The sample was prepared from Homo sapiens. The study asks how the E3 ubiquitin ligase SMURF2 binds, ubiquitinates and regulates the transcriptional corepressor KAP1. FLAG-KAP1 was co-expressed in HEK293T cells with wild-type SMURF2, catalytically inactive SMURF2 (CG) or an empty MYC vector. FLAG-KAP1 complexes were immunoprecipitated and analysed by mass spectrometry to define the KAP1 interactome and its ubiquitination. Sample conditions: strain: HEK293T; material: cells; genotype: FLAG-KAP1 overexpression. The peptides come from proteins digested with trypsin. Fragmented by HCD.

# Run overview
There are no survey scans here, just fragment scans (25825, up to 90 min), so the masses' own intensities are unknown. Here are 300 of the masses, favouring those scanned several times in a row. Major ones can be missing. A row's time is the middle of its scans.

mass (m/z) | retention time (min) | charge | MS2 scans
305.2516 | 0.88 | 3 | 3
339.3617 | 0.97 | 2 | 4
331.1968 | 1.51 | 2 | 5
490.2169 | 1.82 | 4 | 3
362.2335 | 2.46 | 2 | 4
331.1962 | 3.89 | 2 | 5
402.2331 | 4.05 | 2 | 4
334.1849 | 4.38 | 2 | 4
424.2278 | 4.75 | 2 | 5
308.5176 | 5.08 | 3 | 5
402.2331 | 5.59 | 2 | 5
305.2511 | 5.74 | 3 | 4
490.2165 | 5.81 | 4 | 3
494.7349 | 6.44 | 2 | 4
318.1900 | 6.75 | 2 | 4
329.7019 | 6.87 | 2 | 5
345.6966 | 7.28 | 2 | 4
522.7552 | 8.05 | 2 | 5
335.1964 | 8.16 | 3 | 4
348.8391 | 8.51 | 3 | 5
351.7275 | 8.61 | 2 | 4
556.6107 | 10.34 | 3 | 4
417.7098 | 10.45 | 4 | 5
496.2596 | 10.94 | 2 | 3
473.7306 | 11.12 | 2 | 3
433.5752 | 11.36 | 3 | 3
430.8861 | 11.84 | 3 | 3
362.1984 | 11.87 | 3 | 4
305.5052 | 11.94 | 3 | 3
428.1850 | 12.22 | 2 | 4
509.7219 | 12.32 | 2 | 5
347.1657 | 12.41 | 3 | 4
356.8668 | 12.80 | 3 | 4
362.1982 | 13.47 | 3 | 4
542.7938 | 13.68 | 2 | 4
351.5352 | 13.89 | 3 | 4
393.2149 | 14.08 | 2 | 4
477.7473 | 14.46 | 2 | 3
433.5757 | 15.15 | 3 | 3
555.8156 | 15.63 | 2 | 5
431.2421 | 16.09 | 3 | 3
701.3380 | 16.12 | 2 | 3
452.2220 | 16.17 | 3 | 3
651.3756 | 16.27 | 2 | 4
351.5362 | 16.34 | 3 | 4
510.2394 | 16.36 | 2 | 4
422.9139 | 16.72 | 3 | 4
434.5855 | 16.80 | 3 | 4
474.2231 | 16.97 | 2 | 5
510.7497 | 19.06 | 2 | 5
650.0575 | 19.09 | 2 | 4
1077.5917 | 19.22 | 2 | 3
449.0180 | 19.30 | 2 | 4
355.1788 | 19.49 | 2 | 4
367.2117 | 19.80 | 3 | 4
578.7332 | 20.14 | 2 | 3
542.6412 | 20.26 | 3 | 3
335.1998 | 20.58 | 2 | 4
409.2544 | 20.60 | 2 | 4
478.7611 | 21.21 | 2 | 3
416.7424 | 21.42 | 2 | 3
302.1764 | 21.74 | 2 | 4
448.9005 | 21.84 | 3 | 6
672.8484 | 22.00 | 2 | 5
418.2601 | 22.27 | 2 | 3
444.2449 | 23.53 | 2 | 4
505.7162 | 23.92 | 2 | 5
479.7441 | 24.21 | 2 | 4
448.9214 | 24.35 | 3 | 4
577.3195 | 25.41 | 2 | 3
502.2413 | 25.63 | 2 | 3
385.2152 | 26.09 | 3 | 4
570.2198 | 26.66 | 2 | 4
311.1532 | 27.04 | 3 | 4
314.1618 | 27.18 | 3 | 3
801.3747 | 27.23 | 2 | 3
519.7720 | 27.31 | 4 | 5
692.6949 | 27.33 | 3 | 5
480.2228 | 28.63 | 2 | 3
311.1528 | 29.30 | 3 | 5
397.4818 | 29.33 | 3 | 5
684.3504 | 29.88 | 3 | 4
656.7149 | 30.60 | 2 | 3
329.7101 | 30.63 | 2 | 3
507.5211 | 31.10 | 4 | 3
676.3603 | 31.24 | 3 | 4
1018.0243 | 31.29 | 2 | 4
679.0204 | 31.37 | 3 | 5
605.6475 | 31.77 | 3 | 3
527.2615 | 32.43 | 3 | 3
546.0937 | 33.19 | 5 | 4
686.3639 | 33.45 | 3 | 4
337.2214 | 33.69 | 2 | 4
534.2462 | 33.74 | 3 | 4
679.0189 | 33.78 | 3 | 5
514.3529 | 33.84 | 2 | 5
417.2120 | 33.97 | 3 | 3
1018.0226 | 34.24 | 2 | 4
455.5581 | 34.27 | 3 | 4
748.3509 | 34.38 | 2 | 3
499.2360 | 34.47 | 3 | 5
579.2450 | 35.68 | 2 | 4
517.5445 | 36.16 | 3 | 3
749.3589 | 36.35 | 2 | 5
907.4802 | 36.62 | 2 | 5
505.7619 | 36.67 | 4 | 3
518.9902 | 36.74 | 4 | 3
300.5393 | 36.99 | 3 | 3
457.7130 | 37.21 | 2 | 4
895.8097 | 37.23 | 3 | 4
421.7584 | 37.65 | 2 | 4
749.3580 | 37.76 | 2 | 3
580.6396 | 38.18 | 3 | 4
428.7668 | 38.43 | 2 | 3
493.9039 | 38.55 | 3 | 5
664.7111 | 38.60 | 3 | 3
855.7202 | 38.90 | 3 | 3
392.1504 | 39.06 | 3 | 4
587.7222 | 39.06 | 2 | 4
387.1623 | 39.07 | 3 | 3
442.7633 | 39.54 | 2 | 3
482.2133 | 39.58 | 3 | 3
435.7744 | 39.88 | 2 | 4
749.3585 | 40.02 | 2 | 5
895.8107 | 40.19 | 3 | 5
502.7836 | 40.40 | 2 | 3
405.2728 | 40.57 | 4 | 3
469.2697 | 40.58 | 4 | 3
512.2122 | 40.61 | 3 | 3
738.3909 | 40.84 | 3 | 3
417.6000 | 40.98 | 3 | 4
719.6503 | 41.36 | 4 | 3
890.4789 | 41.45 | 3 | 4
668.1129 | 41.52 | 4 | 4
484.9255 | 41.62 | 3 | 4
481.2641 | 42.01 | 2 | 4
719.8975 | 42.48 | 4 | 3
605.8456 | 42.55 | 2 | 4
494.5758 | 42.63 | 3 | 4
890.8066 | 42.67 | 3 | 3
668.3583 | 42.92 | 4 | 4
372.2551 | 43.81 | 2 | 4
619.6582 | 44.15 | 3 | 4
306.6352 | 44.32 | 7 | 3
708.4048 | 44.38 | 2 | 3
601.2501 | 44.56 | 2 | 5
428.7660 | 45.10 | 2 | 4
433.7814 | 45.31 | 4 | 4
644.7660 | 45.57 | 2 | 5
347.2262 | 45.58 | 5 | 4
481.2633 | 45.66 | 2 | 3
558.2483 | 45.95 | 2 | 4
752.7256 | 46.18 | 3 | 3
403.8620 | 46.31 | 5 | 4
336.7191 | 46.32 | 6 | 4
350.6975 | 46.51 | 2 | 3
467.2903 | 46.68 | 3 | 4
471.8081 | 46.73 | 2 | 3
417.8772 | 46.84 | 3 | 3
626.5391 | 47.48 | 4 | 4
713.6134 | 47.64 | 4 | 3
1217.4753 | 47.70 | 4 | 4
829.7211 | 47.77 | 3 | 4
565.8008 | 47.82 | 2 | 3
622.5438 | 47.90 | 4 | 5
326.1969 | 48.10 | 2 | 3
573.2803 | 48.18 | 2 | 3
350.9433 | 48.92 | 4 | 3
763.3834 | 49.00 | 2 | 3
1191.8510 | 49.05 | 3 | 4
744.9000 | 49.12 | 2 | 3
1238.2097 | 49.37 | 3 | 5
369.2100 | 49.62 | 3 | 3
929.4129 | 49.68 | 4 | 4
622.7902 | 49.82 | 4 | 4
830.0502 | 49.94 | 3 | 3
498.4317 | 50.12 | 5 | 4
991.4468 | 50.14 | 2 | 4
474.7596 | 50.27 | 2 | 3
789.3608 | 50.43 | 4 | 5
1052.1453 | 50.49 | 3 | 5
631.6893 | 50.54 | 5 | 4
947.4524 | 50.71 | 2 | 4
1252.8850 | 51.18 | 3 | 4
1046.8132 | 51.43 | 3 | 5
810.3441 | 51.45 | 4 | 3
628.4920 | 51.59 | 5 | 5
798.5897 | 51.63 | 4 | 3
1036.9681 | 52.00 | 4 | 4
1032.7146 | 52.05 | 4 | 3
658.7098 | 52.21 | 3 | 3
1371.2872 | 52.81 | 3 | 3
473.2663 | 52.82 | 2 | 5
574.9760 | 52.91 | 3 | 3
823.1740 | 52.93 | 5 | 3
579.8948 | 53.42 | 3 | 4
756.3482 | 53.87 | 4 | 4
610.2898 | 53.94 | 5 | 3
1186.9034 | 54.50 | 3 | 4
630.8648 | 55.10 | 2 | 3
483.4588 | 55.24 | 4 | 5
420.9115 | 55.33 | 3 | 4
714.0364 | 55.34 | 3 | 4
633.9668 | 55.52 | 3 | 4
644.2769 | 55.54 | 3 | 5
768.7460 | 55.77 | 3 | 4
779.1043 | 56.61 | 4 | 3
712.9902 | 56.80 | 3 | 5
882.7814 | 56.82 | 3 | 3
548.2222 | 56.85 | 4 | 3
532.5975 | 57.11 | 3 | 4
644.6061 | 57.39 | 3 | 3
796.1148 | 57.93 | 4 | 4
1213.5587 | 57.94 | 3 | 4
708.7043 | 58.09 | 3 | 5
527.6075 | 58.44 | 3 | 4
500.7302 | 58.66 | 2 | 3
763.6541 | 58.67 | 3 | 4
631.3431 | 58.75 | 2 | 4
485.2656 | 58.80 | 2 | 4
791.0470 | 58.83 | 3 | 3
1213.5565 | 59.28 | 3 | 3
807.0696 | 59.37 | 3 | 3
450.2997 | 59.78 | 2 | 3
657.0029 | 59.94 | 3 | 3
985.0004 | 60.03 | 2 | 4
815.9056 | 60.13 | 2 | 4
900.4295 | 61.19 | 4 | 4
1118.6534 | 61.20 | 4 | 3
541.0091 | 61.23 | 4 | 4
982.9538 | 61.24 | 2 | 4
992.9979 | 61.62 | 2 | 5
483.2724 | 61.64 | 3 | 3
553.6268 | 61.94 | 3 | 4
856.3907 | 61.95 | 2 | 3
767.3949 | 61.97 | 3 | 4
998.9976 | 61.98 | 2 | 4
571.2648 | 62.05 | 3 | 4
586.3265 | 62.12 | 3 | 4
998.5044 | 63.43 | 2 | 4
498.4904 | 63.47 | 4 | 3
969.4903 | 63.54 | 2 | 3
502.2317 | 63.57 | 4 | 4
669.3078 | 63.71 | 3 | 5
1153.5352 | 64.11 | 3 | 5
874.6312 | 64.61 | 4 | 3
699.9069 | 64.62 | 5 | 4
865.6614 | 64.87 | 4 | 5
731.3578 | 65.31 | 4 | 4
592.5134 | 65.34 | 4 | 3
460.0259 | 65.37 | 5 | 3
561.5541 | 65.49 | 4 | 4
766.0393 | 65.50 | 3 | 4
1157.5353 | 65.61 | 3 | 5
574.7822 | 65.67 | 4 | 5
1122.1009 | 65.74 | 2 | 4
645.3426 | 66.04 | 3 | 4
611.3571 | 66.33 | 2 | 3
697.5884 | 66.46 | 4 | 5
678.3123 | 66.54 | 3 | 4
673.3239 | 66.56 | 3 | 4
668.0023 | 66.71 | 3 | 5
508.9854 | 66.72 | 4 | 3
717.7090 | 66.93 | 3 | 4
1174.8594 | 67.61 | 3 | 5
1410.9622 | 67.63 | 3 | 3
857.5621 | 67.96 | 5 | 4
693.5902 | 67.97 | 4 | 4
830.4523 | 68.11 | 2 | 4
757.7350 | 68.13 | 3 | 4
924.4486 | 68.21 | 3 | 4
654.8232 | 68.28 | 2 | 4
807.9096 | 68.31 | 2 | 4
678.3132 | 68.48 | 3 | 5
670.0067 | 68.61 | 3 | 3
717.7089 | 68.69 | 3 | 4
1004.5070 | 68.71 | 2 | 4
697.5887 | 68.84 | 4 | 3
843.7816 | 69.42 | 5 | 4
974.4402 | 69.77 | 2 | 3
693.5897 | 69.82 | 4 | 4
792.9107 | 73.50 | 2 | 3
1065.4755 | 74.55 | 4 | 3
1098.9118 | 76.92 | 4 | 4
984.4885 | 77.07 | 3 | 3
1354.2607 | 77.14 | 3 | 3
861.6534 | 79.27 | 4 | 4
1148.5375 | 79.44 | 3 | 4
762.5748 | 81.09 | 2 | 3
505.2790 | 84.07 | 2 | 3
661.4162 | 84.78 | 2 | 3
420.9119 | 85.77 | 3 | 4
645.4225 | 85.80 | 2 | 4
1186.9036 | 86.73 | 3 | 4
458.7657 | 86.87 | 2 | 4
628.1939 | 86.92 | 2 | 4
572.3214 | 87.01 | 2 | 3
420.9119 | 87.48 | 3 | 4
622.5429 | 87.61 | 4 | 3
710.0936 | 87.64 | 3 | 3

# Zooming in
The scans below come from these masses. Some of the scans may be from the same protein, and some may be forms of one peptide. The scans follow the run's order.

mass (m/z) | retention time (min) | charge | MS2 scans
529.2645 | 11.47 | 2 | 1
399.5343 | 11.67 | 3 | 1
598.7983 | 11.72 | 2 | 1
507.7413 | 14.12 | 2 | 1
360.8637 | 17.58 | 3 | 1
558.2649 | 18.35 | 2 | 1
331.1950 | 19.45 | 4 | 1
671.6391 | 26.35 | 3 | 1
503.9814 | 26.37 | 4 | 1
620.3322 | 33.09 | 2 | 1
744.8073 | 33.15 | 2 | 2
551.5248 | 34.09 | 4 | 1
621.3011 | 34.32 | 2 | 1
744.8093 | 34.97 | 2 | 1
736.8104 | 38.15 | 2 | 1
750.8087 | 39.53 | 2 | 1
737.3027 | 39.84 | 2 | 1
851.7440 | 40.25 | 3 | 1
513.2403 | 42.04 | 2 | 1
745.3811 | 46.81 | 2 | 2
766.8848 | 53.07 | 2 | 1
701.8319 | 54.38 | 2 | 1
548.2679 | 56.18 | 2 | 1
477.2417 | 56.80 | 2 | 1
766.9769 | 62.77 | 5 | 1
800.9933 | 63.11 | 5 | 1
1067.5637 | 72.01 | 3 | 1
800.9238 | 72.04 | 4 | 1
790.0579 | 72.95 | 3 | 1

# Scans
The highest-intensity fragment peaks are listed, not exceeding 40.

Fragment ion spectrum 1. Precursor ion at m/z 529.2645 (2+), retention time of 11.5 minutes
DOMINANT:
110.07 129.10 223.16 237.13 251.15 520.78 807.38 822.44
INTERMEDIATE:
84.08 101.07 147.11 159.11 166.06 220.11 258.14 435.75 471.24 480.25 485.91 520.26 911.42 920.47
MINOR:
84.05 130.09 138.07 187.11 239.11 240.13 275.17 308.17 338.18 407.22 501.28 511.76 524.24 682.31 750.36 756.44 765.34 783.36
Likeliest peptide: HLGSEASTQK
Estimated confidence: very strong, 99%
Matched peaks: {"imm H": 110.07, "y8": 807.38, "b2": 251.15, "a2": 223.16, "y1-H2O": 129.10, "y9": 920.47, "y1": 147.11, "imm K-NH3": 84.08, "precursor-H2O++": 520.26, "y2-NH3": 258.14, "imm Q": 101.07, "b9": 911.42, "y2": 275.17, "b8": 783.36, "y1-NH3": 130.09, "b8-H2O": 765.34, "y7": 750.36, "b7": 682.31, "b3": 308.17, "imm E-H2O": 84.05, "b5": 524.24}

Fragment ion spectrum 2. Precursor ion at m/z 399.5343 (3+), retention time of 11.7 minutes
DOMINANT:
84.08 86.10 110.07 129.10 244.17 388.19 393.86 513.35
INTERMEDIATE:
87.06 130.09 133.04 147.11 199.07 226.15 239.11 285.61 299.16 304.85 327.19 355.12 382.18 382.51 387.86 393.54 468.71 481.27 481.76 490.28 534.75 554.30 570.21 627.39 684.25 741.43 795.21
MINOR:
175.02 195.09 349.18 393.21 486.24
Likeliest peptide: C(cam)GHTNNLRPK
Estimated confidence: strong, 90%
Matched peaks: {"precursor-NH3+++": 393.86, "imm K-NH3": 84.08, "imm L/I": 86.10, "imm H": 110.07, "y1-H2O": 129.10, "y2": 244.17, "y4": 513.35, "a1": 133.04, "y8++": 490.28, "y1": 147.11, "y5": 627.39, "imm N": 87.06, "y1-NH3": 130.09, "b6": 684.25, "y2-H2O": 226.15, "b3": 355.12, "precursor-H2O+++": 393.54, "b8-NH3++": 468.71, "b5": 570.21, "b5++": 285.61, "y8-NH3++": 481.76, "y6": 741.43, "int. HT": 239.11, "y8-H2O++": 481.27, "y8+++": 327.19, "int. GH": 195.09}

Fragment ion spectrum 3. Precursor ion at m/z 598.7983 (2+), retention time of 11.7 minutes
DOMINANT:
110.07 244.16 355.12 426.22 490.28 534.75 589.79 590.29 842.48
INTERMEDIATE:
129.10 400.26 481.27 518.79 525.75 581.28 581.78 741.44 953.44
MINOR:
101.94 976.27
The same neutral mass as scan 2, in a different charge state and at about the same time. The peaks in common include scan 2's b3, y2, y6 and y8++.
Likeliest peptide: C(cam)GHTNNLRPK
Estimated confidence: very strong, 99%
Matched peaks: {"precursor-NH3++": 590.29, "precursor-H2O++": 589.79, "y7": 842.48, "y8++": 490.28, "imm H": 110.07, "b3": 355.12, "y2": 244.16, "y8-H2O++": 481.27, "y6": 741.44, "b9++": 525.75, "b8": 953.44, "y3": 400.26, "y9++": 518.79, "y1-H2O": 129.10}

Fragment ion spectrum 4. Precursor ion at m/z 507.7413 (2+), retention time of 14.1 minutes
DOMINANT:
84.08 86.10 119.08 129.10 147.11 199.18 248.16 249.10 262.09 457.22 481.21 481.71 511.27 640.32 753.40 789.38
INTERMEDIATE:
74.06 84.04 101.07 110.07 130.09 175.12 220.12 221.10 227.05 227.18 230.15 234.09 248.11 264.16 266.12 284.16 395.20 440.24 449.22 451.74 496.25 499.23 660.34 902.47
Likeliest peptide: TC(cam)IEAHQR
Estimated confidence: very strong, 99%
Matched peaks: {"y6": 753.40, "b2": 262.09, "imm L/I": 86.10, "y5": 640.32, "y4": 511.27, "y7++": 457.22, "imm Q": 101.07, "imm H": 110.07, "imm E-H2O": 84.04, "y3": 440.24, "a1": 74.06, "y1": 175.12, "a2": 234.09, "precursor-NH3++": 499.23}

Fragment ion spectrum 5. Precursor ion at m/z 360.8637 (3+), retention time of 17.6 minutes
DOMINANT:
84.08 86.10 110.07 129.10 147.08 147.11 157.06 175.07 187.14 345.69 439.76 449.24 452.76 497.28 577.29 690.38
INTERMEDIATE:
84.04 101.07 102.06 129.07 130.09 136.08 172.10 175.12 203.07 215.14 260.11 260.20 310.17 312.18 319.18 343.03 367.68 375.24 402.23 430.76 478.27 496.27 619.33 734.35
Likeliest peptide: SDERPVHIK
Estimated confidence: very strong, 99%
Matched peaks: {"imm L/I": 86.10, "y8++": 497.28, "y7++": 439.76, "a2": 175.07, "imm H": 110.07, "y1-H2O": 129.10, "imm K-NH3": 84.08, "y1": 147.11, "imm E": 102.06, "y1-NH3": 130.09, "y2": 260.20, "imm E-H2O": 84.04, "b2": 203.07, "y7-H2O++": 430.76, "y6++": 375.24}

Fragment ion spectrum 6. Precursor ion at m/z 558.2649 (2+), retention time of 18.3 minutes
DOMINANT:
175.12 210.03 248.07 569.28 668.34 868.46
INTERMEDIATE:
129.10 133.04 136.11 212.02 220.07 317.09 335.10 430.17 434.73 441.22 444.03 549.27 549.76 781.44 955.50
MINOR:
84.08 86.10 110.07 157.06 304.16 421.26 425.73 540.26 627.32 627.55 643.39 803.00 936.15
Likeliest peptide: C(cam)SSLVQHER
Estimated confidence: very strong, 99%
Matched peaks: {"y4": 569.28, "y7": 868.46, "y5": 668.34, "y1": 175.12, "b2": 248.07, "a1": 133.04, "y6": 781.44, "a2": 220.07, "precursor-H2O++": 549.27, "y3": 441.22, "b3": 335.10, "b3-H2O": 317.09, "y8": 955.50, "b4-H2O": 430.17, "y7++": 434.73, "y7-H2O++": 425.73, "imm H": 110.07, "imm L/I": 86.10, "y2": 304.16}

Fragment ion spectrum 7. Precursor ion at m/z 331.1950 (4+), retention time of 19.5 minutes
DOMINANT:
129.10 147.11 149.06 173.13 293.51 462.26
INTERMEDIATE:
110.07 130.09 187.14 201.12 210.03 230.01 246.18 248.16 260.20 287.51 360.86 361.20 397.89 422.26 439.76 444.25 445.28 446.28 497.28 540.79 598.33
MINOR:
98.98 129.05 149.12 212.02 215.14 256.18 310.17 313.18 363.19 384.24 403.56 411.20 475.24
Relative to scan 5, this peptide measures about 241.18 Da heavier. Shared peaks include that scan's y1, y2, y7++ and y8++. Moved by the same mass: that scan's b2 to 444.25 (b4 here).
Likeliest peptide: LKSDERPVHIK
Estimated confidence: very strong, 99%
Matched peaks: {"y1-H2O": 129.10, "y1": 147.11, "y7+++": 293.51, "y7++": 439.76, "imm H": 110.07, "y9++": 540.79, "y1-NH3": 130.09, "y2": 260.20, "y9+++": 360.86, "y8++": 497.28, "b4": 444.25, "y10+++": 403.56}

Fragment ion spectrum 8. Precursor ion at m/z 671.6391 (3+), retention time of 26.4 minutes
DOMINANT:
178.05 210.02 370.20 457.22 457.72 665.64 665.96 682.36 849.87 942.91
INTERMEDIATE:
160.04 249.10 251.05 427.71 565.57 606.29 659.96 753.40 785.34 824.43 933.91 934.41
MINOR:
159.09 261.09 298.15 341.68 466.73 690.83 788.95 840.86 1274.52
Likeliest peptide: KWEDQDIEDDHRNQGK
Estimated confidence: strong, 90%
Matched peaks: {"y15++": 942.91, "precursor-NH3+++": 665.96, "precursor-H2O+++": 665.64, "y14++": 849.87, "y6++": 370.20, "y13++": 785.34, "y10++": 606.29, "y7++": 427.71, "y14-H2O++": 840.86, "b2-NH3": 298.15, "b10": 1274.52, "imm W": 159.09}

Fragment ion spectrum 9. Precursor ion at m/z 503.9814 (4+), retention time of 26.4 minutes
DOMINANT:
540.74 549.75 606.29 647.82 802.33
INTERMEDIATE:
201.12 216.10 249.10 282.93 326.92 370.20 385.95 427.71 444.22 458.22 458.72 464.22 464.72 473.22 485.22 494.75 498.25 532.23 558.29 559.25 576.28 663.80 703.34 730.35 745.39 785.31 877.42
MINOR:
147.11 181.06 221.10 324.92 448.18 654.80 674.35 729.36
The same neutral mass as scan 8, at another charge and at about the same time. The peaks in common include that scan's y6++, y7++ and y10++.
Likeliest peptide: KWEDQDIEDDHRNQGK
Estimated confidence: very strong, 99%
Matched peaks: {"y9++": 549.75, "y9-H2O++": 540.74, "b6": 802.33, "y10++": 606.29, "y8++": 485.22, "y11++": 663.80, "y6++": 370.20, "b4": 559.25, "b3": 444.22, "y7++": 427.71, "b6-NH3": 785.31, "y1": 147.11, "y11-H2O++": 654.80}

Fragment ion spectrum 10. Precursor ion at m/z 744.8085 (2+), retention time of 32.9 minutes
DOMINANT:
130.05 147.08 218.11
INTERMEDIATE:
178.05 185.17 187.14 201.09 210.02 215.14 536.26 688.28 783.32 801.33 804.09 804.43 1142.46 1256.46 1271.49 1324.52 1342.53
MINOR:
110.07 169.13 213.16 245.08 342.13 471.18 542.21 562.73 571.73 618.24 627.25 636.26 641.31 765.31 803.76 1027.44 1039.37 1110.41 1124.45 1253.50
Likeliest peptide: LTW(ox)HSC(cam)PEDEAQ
Estimated confidence: weak, 40%
Lower-ranked matches: LTWH(ox)SC(cam)PEDEAQ (very weak, 35%); something unlisted (very weak, 25%)
Matched peaks (first sequence): {"y1": 147.08, "y2": 218.11, "y1-NH3": 130.05, "y6": 688.28, "b6-H2O": 783.32, "b11-H2O": 1324.52, "b11": 1342.53, "y10-H2O": 1256.46, "a2": 187.14, "b10": 1271.49, "b6": 801.33, "b2": 215.14, "b4-H2O": 536.26, "y2-NH3": 201.09, "b9": 1142.46, "b9++": 571.73, "b9-H2O++": 562.73, "b10-H2O": 1253.50, "int. PEDEA": 542.21, "b10-H2O++": 627.25, "imm H": 110.07, "int. PED": 342.13, "b8": 1027.44, "b9-H2O": 1124.45, "int. ED": 245.08, "b5": 641.31, "b10++": 636.26}

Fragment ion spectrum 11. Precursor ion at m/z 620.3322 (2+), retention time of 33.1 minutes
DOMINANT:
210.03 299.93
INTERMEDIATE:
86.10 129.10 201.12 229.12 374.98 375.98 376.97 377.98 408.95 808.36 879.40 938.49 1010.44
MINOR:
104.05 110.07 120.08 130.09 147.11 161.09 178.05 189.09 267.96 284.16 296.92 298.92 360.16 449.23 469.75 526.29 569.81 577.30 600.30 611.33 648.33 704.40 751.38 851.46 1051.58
Likeliest peptide: TSLSFKSDQVK
Estimated confidence: very strong, 99%
Matched peaks: {"imm L/I": 86.10, "y8": 938.49, "y1-H2O": 129.10, "y1": 147.11, "y7": 851.46, "b2": 189.09, "y9++": 526.29, "b3-H2O": 284.16, "precursor-H2O++": 611.33, "y10++": 569.81, "y6": 704.40, "y9": 1051.58, "imm F": 120.08, "y8++": 469.75, "a2": 161.09, "y1-NH3": 130.09}

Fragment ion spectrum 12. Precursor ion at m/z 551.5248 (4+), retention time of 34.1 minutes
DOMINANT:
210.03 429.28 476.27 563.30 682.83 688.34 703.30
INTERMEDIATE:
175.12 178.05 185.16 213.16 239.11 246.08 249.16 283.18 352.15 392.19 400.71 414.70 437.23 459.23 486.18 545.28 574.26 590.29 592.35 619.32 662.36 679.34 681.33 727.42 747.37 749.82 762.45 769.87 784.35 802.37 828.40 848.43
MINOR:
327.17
Likeliest peptide: THKGEGAFPN(deam)GTDQGIYPGKK
Estimated confidence: moderate, 75%
Lower-ranked matches: THKGEGAFPNGTDQ(deam)GIYPGKK (very weak, 5%); something unlisted (very weak, 20%)
Matched peaks (first sequence): {"y13++": 688.34, "y4": 429.28, "y5": 592.35, "b8": 828.40, "y13+++": 459.23, "b7": 681.33, "y7": 762.45, "int. PN(deam)GTD": 486.18, "b8++": 414.70, "int. PGK": 283.18, "y13-H2O++": 679.34, "b15++": 749.82, "b2": 239.11, "y10-NH3++": 545.28}

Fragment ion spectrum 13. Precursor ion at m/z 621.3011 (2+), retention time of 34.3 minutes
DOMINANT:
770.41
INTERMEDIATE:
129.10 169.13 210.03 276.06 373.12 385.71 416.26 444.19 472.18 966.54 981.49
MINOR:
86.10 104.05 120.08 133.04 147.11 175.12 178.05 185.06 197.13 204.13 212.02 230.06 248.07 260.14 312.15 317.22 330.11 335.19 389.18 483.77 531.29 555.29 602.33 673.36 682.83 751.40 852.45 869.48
Likeliest peptide: C(cam)DPVPAAN(deam)GAIR
Estimated confidence: very strong, 99%
Matched peaks: {"y8": 770.41, "y8++": 385.71, "b2": 276.06, "int. PV-CO": 169.13, "b3": 373.12, "y10": 966.54, "a4": 444.19, "y4": 416.26, "b4": 472.18, "int. PV": 197.13, "y9-NH3": 852.45, "y5": 531.29, "imm L/I": 86.10, "a1": 133.04, "y10++": 483.77, "y7": 673.36, "a2": 248.07, "y6": 602.33, "y1": 175.12, "int. DPV": 312.15, "y9": 869.48}

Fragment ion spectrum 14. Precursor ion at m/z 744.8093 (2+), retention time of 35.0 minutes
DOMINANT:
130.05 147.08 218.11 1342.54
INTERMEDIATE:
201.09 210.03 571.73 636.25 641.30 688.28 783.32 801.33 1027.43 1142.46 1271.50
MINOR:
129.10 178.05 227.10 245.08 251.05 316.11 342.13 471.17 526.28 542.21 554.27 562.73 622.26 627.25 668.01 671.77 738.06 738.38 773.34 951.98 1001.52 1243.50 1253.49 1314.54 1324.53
Likeliest peptide: LTW(ox)HSC(cam)PEDEAQ
Estimated confidence: weak, 40%
Lower-ranked matches: LTWH(ox)SC(cam)PEDEAQ (very weak, 35%); something unlisted (very weak, 25%)
Matched peaks (first sequence): {"y1": 147.08, "b11": 1342.54, "y1-NH3": 130.05, "y2": 218.11, "b6": 801.33, "b10": 1271.50, "b9": 1142.46, "b9++": 571.73, "y6": 688.28, "b10++": 636.25, "b8": 1027.43, "b6-H2O": 783.32, "y2-NH3": 201.09, "b5": 641.30, "int. PEDEA": 542.21, "int. PED": 342.13, "int. ED": 245.08, "b11-H2O": 1324.53, "int. PEDE": 471.17, "b4": 554.27, "b10-H2O++": 627.25, "a6": 773.34, "a11": 1314.54, "a10": 1243.50, "b10-H2O": 1253.49, "b9-H2O++": 562.73, "b11++": 671.77, "int. DEA": 316.11, "a4": 526.28, "int. PE": 227.10}

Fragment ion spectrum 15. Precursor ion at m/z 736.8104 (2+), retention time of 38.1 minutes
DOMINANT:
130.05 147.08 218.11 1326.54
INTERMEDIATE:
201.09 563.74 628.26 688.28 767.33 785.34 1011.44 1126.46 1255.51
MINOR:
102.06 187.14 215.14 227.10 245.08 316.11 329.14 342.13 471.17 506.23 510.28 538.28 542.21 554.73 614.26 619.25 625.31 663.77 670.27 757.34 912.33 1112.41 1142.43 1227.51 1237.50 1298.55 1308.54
Likeliest peptide: LTWHSC(cam)PEDEAQ
Estimated confidence: very strong, 99%
Matched peaks: {"y1": 147.08, "y2": 218.11, "b11": 1326.54, "y1-NH3": 130.05, "b10": 1255.51, "b6": 785.34, "b9": 1126.46, "b9++": 563.74, "b8": 1011.44, "b10++": 628.26, "y2-NH3": 201.09, "y6": 688.28, "b6-H2O": 767.33, "b4": 538.28, "b5": 625.31, "int. PEDE": 471.17, "int. ED": 245.08, "b11-H2O": 1308.54, "int. PEDEA": 542.21, "int. PED": 342.13, "a11": 1298.55, "imm E": 102.06, "b10-H2O++": 619.25, "b2": 215.14, "a6": 757.34, "int. DEA": 316.11, "b10-H2O": 1237.50, "a10": 1227.51, "a2": 187.14, "a4": 510.28, "int. PE": 227.10, "b11++": 663.77, "y6-H2O": 670.27, "b9-H2O++": 554.73, "y3-H2O": 329.14, "b8++": 506.23}

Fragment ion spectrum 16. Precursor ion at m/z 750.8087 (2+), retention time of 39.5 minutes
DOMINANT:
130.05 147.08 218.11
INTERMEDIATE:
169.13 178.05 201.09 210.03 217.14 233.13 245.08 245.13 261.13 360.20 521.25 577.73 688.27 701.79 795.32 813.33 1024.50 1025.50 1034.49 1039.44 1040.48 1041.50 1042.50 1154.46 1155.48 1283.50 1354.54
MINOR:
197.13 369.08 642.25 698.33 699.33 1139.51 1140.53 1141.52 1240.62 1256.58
Likeliest peptide: LTWHS(fo)C(cam)PEDEAQ
Estimated confidence: very weak, 35%
Lower-ranked matches: something unlisted (moderate, 65%)
Matched peaks: {"y1": 147.08, "y1-NH3": 130.05, "y2": 218.11, "b11": 1354.54, "b6": 813.33, "b10": 1283.50, "b9": 1154.46, "b6-H2O": 795.32, "y6": 688.27, "y2-NH3": 201.09, "b9++": 577.73, "int. ED": 245.08, "b10++": 642.25, "b2-H2O": 197.13}

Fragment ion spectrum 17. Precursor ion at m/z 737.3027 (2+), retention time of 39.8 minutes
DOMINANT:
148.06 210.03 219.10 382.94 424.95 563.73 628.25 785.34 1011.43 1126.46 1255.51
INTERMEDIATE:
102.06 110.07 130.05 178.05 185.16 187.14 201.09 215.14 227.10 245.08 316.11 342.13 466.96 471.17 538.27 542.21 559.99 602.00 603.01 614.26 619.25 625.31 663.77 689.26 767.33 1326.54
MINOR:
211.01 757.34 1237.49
Against scan 15, this peptide measures about 0.98 Da heavier. Shared peaks include that scan's b6, b8, b9, b9++, b10, b10++, b11 and b11++. Shifted by that mass: scan 15's y1 to 148.06, y2 to 219.10, y6 to 689.26.
Likeliest peptide: LTWHSC(cam)PEDEAQ(deam)
Estimated confidence: very strong, 99%
Matched peaks: {"y2": 219.10, "y1": 148.06, "b10": 1255.51, "b6": 785.34, "b9": 1126.46, "b9++": 563.73, "b10++": 628.25, "b8": 1011.43, "imm E": 102.06, "int. ED": 245.08, "b6-H2O": 767.33, "b11": 1326.54, "y6": 689.26, "int. PED": 342.13, "b10-H2O++": 619.25, "y1-H2O": 130.05, "int. PEDE": 471.17, "y2-H2O": 201.09, "int. DEA": 316.11, "b11++": 663.77, "b2": 215.14, "b4": 538.27, "b5": 625.31, "a2": 187.14, "int. PE": 227.10, "int. PEDEA": 542.21, "imm H": 110.07, "b10-H2O": 1237.49, "a6": 757.34}

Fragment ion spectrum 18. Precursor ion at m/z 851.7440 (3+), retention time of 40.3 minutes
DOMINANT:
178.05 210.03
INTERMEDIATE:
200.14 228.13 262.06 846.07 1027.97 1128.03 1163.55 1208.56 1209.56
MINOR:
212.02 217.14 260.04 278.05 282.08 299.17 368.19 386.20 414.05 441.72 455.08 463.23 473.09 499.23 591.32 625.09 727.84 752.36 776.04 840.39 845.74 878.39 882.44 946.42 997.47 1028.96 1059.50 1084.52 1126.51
Likeliest peptide: NLASIGNKGEDQSIEDQYKNSSR
Estimated confidence: very strong, 99%
Matched peaks: {"a2": 200.14, "y18++": 1027.97, "y20++": 1128.03, "y21++": 1163.55, "b2": 228.13, "precursor-NH3+++": 846.07, "y21+++": 776.04, "b3": 299.17, "y9": 1126.51, "y15++": 878.39, "b4-H2O": 368.19, "y19++": 1084.52, "precursor-H2O+++": 845.74, "y8": 997.47, "b4": 386.20, "y4": 463.23, "y20+++": 752.36, "y7": 882.44, "y7++": 441.72, "y8++": 499.23, "y5": 591.32}

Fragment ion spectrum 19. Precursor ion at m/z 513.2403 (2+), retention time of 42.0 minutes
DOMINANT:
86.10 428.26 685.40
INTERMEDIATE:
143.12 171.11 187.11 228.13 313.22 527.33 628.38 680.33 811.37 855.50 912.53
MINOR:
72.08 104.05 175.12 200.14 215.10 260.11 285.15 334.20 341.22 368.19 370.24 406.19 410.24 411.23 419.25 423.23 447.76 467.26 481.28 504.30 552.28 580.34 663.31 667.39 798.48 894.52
Likeliest peptide: DVMQETFR
Estimated confidence: very strong, 99%
Matched peaks: {"a2": 187.11, "y6": 811.37, "y5": 680.33, "imm M": 104.05, "b2": 215.10, "y4": 552.28, "y1": 175.12, "imm V": 72.08, "y3": 423.23, "y5-NH3": 663.31, "y6++": 406.19}

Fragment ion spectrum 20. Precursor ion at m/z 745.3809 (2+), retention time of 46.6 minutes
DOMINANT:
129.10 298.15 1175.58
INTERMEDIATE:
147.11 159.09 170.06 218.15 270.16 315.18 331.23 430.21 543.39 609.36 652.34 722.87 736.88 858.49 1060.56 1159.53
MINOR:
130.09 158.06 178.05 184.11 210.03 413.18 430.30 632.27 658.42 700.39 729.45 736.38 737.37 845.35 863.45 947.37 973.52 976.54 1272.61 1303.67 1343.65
Likeliest peptide: WKDSDEADLVLAK
Estimated confidence: very strong, 99%
Matched peaks: {"y11": 1175.58, "b2-NH3": 298.15, "y1-H2O": 129.10, "y12++": 652.34, "imm W": 159.09, "b2": 315.18, "y2": 218.15, "y3": 331.23, "y1": 147.11, "b3": 430.21, "b10": 1159.53, "y8": 858.49, "y5": 543.39, "y9": 973.52, "y7": 729.45, "y4": 430.30, "b5": 632.27, "y1-NH3": 130.09, "b11": 1272.61, "b8": 947.37, "y12": 1303.67, "precursor-H2O++": 736.38, "b12": 1343.65, "b3-NH3": 413.18}

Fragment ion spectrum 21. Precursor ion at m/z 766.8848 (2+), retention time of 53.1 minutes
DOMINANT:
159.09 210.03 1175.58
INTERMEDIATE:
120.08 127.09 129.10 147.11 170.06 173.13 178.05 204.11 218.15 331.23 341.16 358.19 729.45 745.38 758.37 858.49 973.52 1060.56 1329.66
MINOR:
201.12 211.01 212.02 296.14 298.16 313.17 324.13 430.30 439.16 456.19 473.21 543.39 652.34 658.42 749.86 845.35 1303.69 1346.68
Against scan 20, this peptide measures about 43.01 Da heavier. The peaks in common include scan 20's y2, y3, y4, y5, y7, y8, y9 and y11. Shifted by that mass: that scan's b2 to 358.19, b3 to 473.21, y12 to 1346.68.
Likeliest peptide: WK(carb)DSDEADLVLAK
Estimated confidence: strong, 90%
Matched peaks: {"y11": 1175.58, "imm W": 159.09, "y3": 331.23, "y10": 1060.56, "b2": 358.19, "y8": 858.49, "precursor-NH3++": 758.37, "y1-H2O": 129.10, "b2-NH3": 341.16, "y2": 218.15, "y7": 729.45, "y9": 973.52, "y1": 147.11, "y12-NH3": 1329.66, "y4": 430.30, "b3-NH3": 456.19, "y5": 543.39, "y2-NH3": 201.12, "y6": 658.42, "y12": 1346.68, "b3": 473.21}

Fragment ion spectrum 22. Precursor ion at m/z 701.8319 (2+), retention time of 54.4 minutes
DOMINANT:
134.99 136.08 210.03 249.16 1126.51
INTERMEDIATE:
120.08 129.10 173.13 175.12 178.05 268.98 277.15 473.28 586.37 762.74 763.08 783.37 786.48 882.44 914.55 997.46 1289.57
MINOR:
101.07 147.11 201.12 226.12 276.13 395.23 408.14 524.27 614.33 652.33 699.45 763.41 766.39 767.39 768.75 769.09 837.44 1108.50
Likeliest peptide: LYEDVMQETFK
Estimated confidence: very strong, 99%
Matched peaks: {"a2": 249.16, "y9": 1126.51, "imm Y": 136.08, "y8": 997.46, "y6": 783.37, "imm F": 120.08, "b2": 277.15, "y1-H2O": 129.10, "y7": 882.44, "y10": 1289.57, "y5": 652.33, "imm Q": 101.07, "y4": 524.27, "y9-H2O": 1108.50, "int. YED": 408.14, "y3": 395.23, "y1": 147.11}

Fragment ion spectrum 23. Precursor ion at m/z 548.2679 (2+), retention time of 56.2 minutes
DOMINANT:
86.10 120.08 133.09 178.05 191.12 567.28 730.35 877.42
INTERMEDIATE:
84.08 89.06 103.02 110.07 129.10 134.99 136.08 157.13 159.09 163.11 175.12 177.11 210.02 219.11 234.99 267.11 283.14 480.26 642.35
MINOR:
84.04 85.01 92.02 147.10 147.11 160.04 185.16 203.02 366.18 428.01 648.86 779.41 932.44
Likeliest peptide: AFFYSASFR
Estimated confidence: very strong, 99%
Matched peaks: {"imm F": 120.08, "y7": 877.42, "a2": 191.12, "y6": 730.35, "y5": 567.28, "b2": 219.11, "imm Y": 136.08, "y4": 480.26, "y1": 175.12, "b3": 366.18}

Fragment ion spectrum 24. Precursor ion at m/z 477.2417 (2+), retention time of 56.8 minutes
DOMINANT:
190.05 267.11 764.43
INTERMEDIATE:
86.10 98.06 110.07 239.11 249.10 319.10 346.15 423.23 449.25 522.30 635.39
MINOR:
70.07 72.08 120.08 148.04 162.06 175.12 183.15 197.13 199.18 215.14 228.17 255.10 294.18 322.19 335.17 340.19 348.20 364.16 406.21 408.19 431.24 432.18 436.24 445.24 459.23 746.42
Likeliest peptide: (ac)-M(ox)ELVTFR
Estimated confidence: very strong, 99%
Matched peaks: {"b1": 190.05, "y6": 764.43, "y4": 522.30, "imm L/I": 86.10, "y3": 423.23, "y5": 635.39, "b2": 319.10, "precursor-CH4SO++": 445.24, "a1": 162.06, "y1": 175.12, "imm V": 72.08, "imm F": 120.08, "b2-CH4SO": 255.10, "y6-H2O": 746.42, "b3": 432.18, "y2": 322.19, "y3-NH3": 406.21}

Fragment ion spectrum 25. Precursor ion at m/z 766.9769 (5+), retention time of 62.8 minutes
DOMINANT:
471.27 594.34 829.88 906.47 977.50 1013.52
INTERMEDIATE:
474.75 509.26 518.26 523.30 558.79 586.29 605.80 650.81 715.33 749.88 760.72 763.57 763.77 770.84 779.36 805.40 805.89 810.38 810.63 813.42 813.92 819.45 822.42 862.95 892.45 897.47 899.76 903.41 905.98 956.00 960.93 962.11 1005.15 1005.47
Likeliest peptide: RPPTAAPQESVTFKDVSVDFTQEEWYHVDPAQR
Estimated confidence: very strong, 99%
Matched peaks: {"b6": 594.34, "y4": 471.27, "b19++": 1013.52, "b17++": 906.47, "y13++": 829.88, "y11++": 715.33, "y12++": 779.36, "y15++": 960.93, "y5": 586.29, "y12-NH3++": 770.84, "y14++": 903.41, "precursor-NH3^5": 763.57, "b9++": 474.75, "y7": 822.42, "y10++": 650.81, "b10++": 518.26, "b18++": 956.00, "b17-H2O++": 897.47, "b15++ isotope": 813.92, "y22+++": 899.76, "b10-H2O++": 509.26, "b11-H2O++": 558.79, "y7-NH3": 805.40, "precursor-NH3^5 isotope": 763.77, "b5": 523.30, "b8": 819.45, "b16++": 862.95, "b15++": 813.42}

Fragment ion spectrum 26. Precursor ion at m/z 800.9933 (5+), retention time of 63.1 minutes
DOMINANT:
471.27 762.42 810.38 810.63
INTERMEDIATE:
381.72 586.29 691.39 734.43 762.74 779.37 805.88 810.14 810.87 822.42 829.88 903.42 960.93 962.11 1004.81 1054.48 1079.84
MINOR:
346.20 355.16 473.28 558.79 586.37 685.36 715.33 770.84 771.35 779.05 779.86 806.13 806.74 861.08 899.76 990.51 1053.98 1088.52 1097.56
Likeliest peptide: APRPPTAAPQESVTFKDVSVDFTQEEWYHVDPAQR with an M+2 precursor
Estimated confidence: strong, 90%
Matched peaks: {"b8": 762.42, "y4": 471.27, "b7": 691.39, "y15++": 960.93, "y27+++": 1079.84, "b8++": 381.72, "y13++": 829.88, "y5": 586.29, "y14++": 903.42, "y17++ isotope": 1054.48, "y25+++": 1004.81, "y7": 822.42, "a8": 734.43, "int. PQE": 355.16, "b7++": 346.20, "y11++": 715.33, "b21++": 1097.56, "y6": 685.36, "b11++": 558.79, "y17++": 1053.98, "y12-NH3++": 770.84, "b19++": 990.51, "y22+++": 899.76}

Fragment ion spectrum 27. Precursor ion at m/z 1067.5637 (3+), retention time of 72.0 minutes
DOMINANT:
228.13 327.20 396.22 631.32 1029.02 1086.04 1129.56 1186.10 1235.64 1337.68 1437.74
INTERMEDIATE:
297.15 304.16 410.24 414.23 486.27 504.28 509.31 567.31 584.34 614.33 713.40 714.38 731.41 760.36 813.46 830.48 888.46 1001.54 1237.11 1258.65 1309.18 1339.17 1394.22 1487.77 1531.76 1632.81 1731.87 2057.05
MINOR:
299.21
Likeliest peptide: NLVSLGFVISNPDLVTC(cam)LEQIKEPC(cam)NLK
Estimated confidence: very strong, 99%
Matched peaks: {"y23++": 1337.68, "y20++": 1186.10, "b2": 228.13, "y19++": 1129.56, "b3": 327.20, "y5": 631.32, "y17++": 1029.02, "y21++": 1235.64, "y25++": 1437.74, "b4-H2O": 396.22, "y18++": 1086.04, "y22++": 1309.18, "y13": 1632.81, "y7": 888.46, "b4": 414.23, "b5-H2O": 509.31, "y6": 760.36, "y17": 2057.05, "b7": 731.41, "b8": 830.48, "y24++": 1394.22, "b7-H2O": 713.40, "b7-NH3": 714.38, "b6": 584.34, "y14": 1731.87, "b6-NH3": 567.31, "y10": 1258.65, "y12": 1531.76, "b8-NH3": 813.46, "int. GFV": 304.16, "y8": 1001.54, "a3": 299.21}

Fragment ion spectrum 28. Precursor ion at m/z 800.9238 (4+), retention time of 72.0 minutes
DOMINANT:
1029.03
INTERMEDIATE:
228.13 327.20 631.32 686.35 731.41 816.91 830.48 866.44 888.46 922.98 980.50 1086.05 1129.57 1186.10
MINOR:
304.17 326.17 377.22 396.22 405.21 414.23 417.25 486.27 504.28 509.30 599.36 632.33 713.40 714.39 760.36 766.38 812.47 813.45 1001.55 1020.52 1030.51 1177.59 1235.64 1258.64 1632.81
Same neutral mass as scan 27, at another charge and at about the same time. The peaks in common include scan 27's y8, y10, y13, y17++, y18++, y19++, y20++ and y21++.
Likeliest peptide: NLVSLGFVISNPDLVTC(cam)LEQIKEPC(cam)NLK
Estimated confidence: very strong, 99%
Matched peaks: {"y17++": 1029.03, "b2": 228.13, "y19++": 1129.57, "y13++": 816.91, "b3": 327.20, "y17+++": 686.35, "y5": 631.32, "y14++": 866.44, "y20++": 1186.10, "b8": 830.48, "y18++": 1086.05, "y15++": 922.98, "y7": 888.46, "b7": 731.41, "y16++": 980.50, "y6": 760.36, "b7-NH3": 714.39, "y21++": 1235.64, "b7-H2O": 713.40, "int. PDL": 326.17, "int. GFV": 304.17, "y13": 1632.81, "b8-NH3": 813.45, "y12++": 766.38, "y20-NH3++": 1177.59, "b8-H2O": 812.47, "int. SLGF": 405.21, "b5-H2O": 509.30, "y8": 1001.55, "y10": 1258.64, "b4": 414.23, "int. LGFV": 417.25, "b4-H2O": 396.22}

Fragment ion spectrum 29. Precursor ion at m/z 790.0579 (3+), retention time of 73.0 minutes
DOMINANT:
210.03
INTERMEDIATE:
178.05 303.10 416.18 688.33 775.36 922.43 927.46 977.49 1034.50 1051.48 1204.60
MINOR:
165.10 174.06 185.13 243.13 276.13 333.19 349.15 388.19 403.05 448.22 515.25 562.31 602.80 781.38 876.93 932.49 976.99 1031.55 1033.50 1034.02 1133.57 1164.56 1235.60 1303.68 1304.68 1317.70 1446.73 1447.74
Likeliest peptide: (ac)-MELVTFRDVAIEFSPEEWK
Estimated confidence: very strong, 99%
Matched peaks: {"b10": 1204.60, "b2": 303.10, "y7": 922.43, "y8": 1051.48, "y15++": 927.46, "y5": 688.33, "b3": 416.18, "y6": 775.36, "y16++ isotope": 977.49, "b8": 1034.50, "y16++": 976.99, "b1": 174.06, "y2": 333.19, "b9": 1133.57, "int. EL": 243.13, "b11": 1317.70, "y14++": 876.93, "b4": 515.25, "y9": 1164.56, "b12 isotope": 1447.74, "y6++": 388.19, "int. AI": 185.13, "y10": 1235.60, "b12": 1446.73, "b10++": 602.80}

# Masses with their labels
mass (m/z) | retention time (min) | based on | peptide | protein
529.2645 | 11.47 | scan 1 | HLGSEASTQK | ZFP90
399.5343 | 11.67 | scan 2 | C(cam)GHTNNLRPK | UBA52
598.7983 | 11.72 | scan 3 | C(cam)GHTNNLRPK | UBA52
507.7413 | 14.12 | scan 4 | TC(cam)IEAHQR | TRIM33
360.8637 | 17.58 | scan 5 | SDERPVHIK | TRIM33
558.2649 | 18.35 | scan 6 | C(cam)SSLVQHER | ZFP90
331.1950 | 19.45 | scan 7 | LKSDERPVHIK | TRIM33
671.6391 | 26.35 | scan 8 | KWEDQDIEDDHRNQGK | ZNF14
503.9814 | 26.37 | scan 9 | KWEDQDIEDDHRNQGK | ZNF14
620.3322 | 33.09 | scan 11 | TSLSFKSDQVK | TRIM33
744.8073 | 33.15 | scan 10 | LTW(ox)HSC(cam)PEDEAQ (only a guess) | CBX3, if the peptide is right
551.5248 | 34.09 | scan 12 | THKGEGAFPN(deam)GTDQGIYPGKK (uncertain) | ZFP90, if the peptide is right
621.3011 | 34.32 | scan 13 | C(cam)DPVPAAN(deam)GAIR | TRIM33
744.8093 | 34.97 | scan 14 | LTW(ox)HSC(cam)PEDEAQ (only a guess) | CBX3, if the peptide is right
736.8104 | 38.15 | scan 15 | LTWHSC(cam)PEDEAQ | CBX3
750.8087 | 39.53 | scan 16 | LTWHS(fo)C(cam)PEDEAQ (only a guess) | CBX3, if the peptide is right
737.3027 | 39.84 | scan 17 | LTWHSC(cam)PEDEAQ(deam) | CBX3
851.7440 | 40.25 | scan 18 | NLASIGNKGEDQSIEDQYKNSSR | ZNF124
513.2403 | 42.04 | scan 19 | DVMQETFR | ZNF124 (or a close relative)
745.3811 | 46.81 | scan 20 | WKDSDEADLVLAK | CBX3
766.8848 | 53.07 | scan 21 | WK(carb)DSDEADLVLAK | CBX3
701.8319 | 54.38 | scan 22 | LYEDVMQETFK | ZNF14
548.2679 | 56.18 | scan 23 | AFFYSASFR | ZNF14
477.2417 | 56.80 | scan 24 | (ac)-M(ox)ELVTFR | ZNF595
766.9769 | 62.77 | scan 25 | RPPTAAPQESVTFKDVSVDFTQEEWYHVDPAQR | ZFP90
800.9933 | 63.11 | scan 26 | APRPPTAAPQESVTFKDVSVDFTQEEWYHVDPAQR with an M+2 precursor | ZFP90
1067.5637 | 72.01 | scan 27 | NLVSLGFVISNPDLVTC(cam)LEQIKEPC(cam)NLK | ZNF595
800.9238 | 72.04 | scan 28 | NLVSLGFVISNPDLVTC(cam)LEQIKEPC(cam)NLK | ZNF595
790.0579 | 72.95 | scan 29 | (ac)-MELVTFRDVAIEFSPEEWK | ZNF595

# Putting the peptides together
- Scans 1, 6, 25 and 26: 4 peptides of Zinc finger protein 90 homolog (ZFP90, Q8TF47). These scans cover residues 2-36, 137-146 and 378-386 of its 636 residues. Scan 12 may belong here too.
- Scans 4, 5, 7, 11 and 13: 5 peptides of E3 ubiquitin-protein ligase TRIM33 (TRIM33, Q9UPN9). These scans cover residues 240-247, 447-458, 764-774 and 1117-1127 of its 1127 residues.
- Scans 8, 9, 22 and 23: 3 peptides of Zinc finger protein 14 (ZNF14, P17017). These scans cover residues 28-38, 46-61 and 315-323 of its 642 residues.
- Scans 15, 17, 20 and 21: 2 peptides of Chromobox protein homolog 3 (CBX3, Q13185). These scans cover residues 142-154 and 172-183 of its 183 residues. Scans 10, 14 and 16 may belong here too.
- Scans 18 and 19: 2 peptides of Zinc finger protein 124 (ZNF124, Q15973). These scans cover residues 40-70 of its 351 residues. 1 of the peptides could also come from a close relative.
- Scans 24, 27, 28 and 29: 3 peptides of Zinc finger protein 595 (ZNF595, Q8IYB9). These scans cover residues 1-19 and 39-66 of its 648 residues.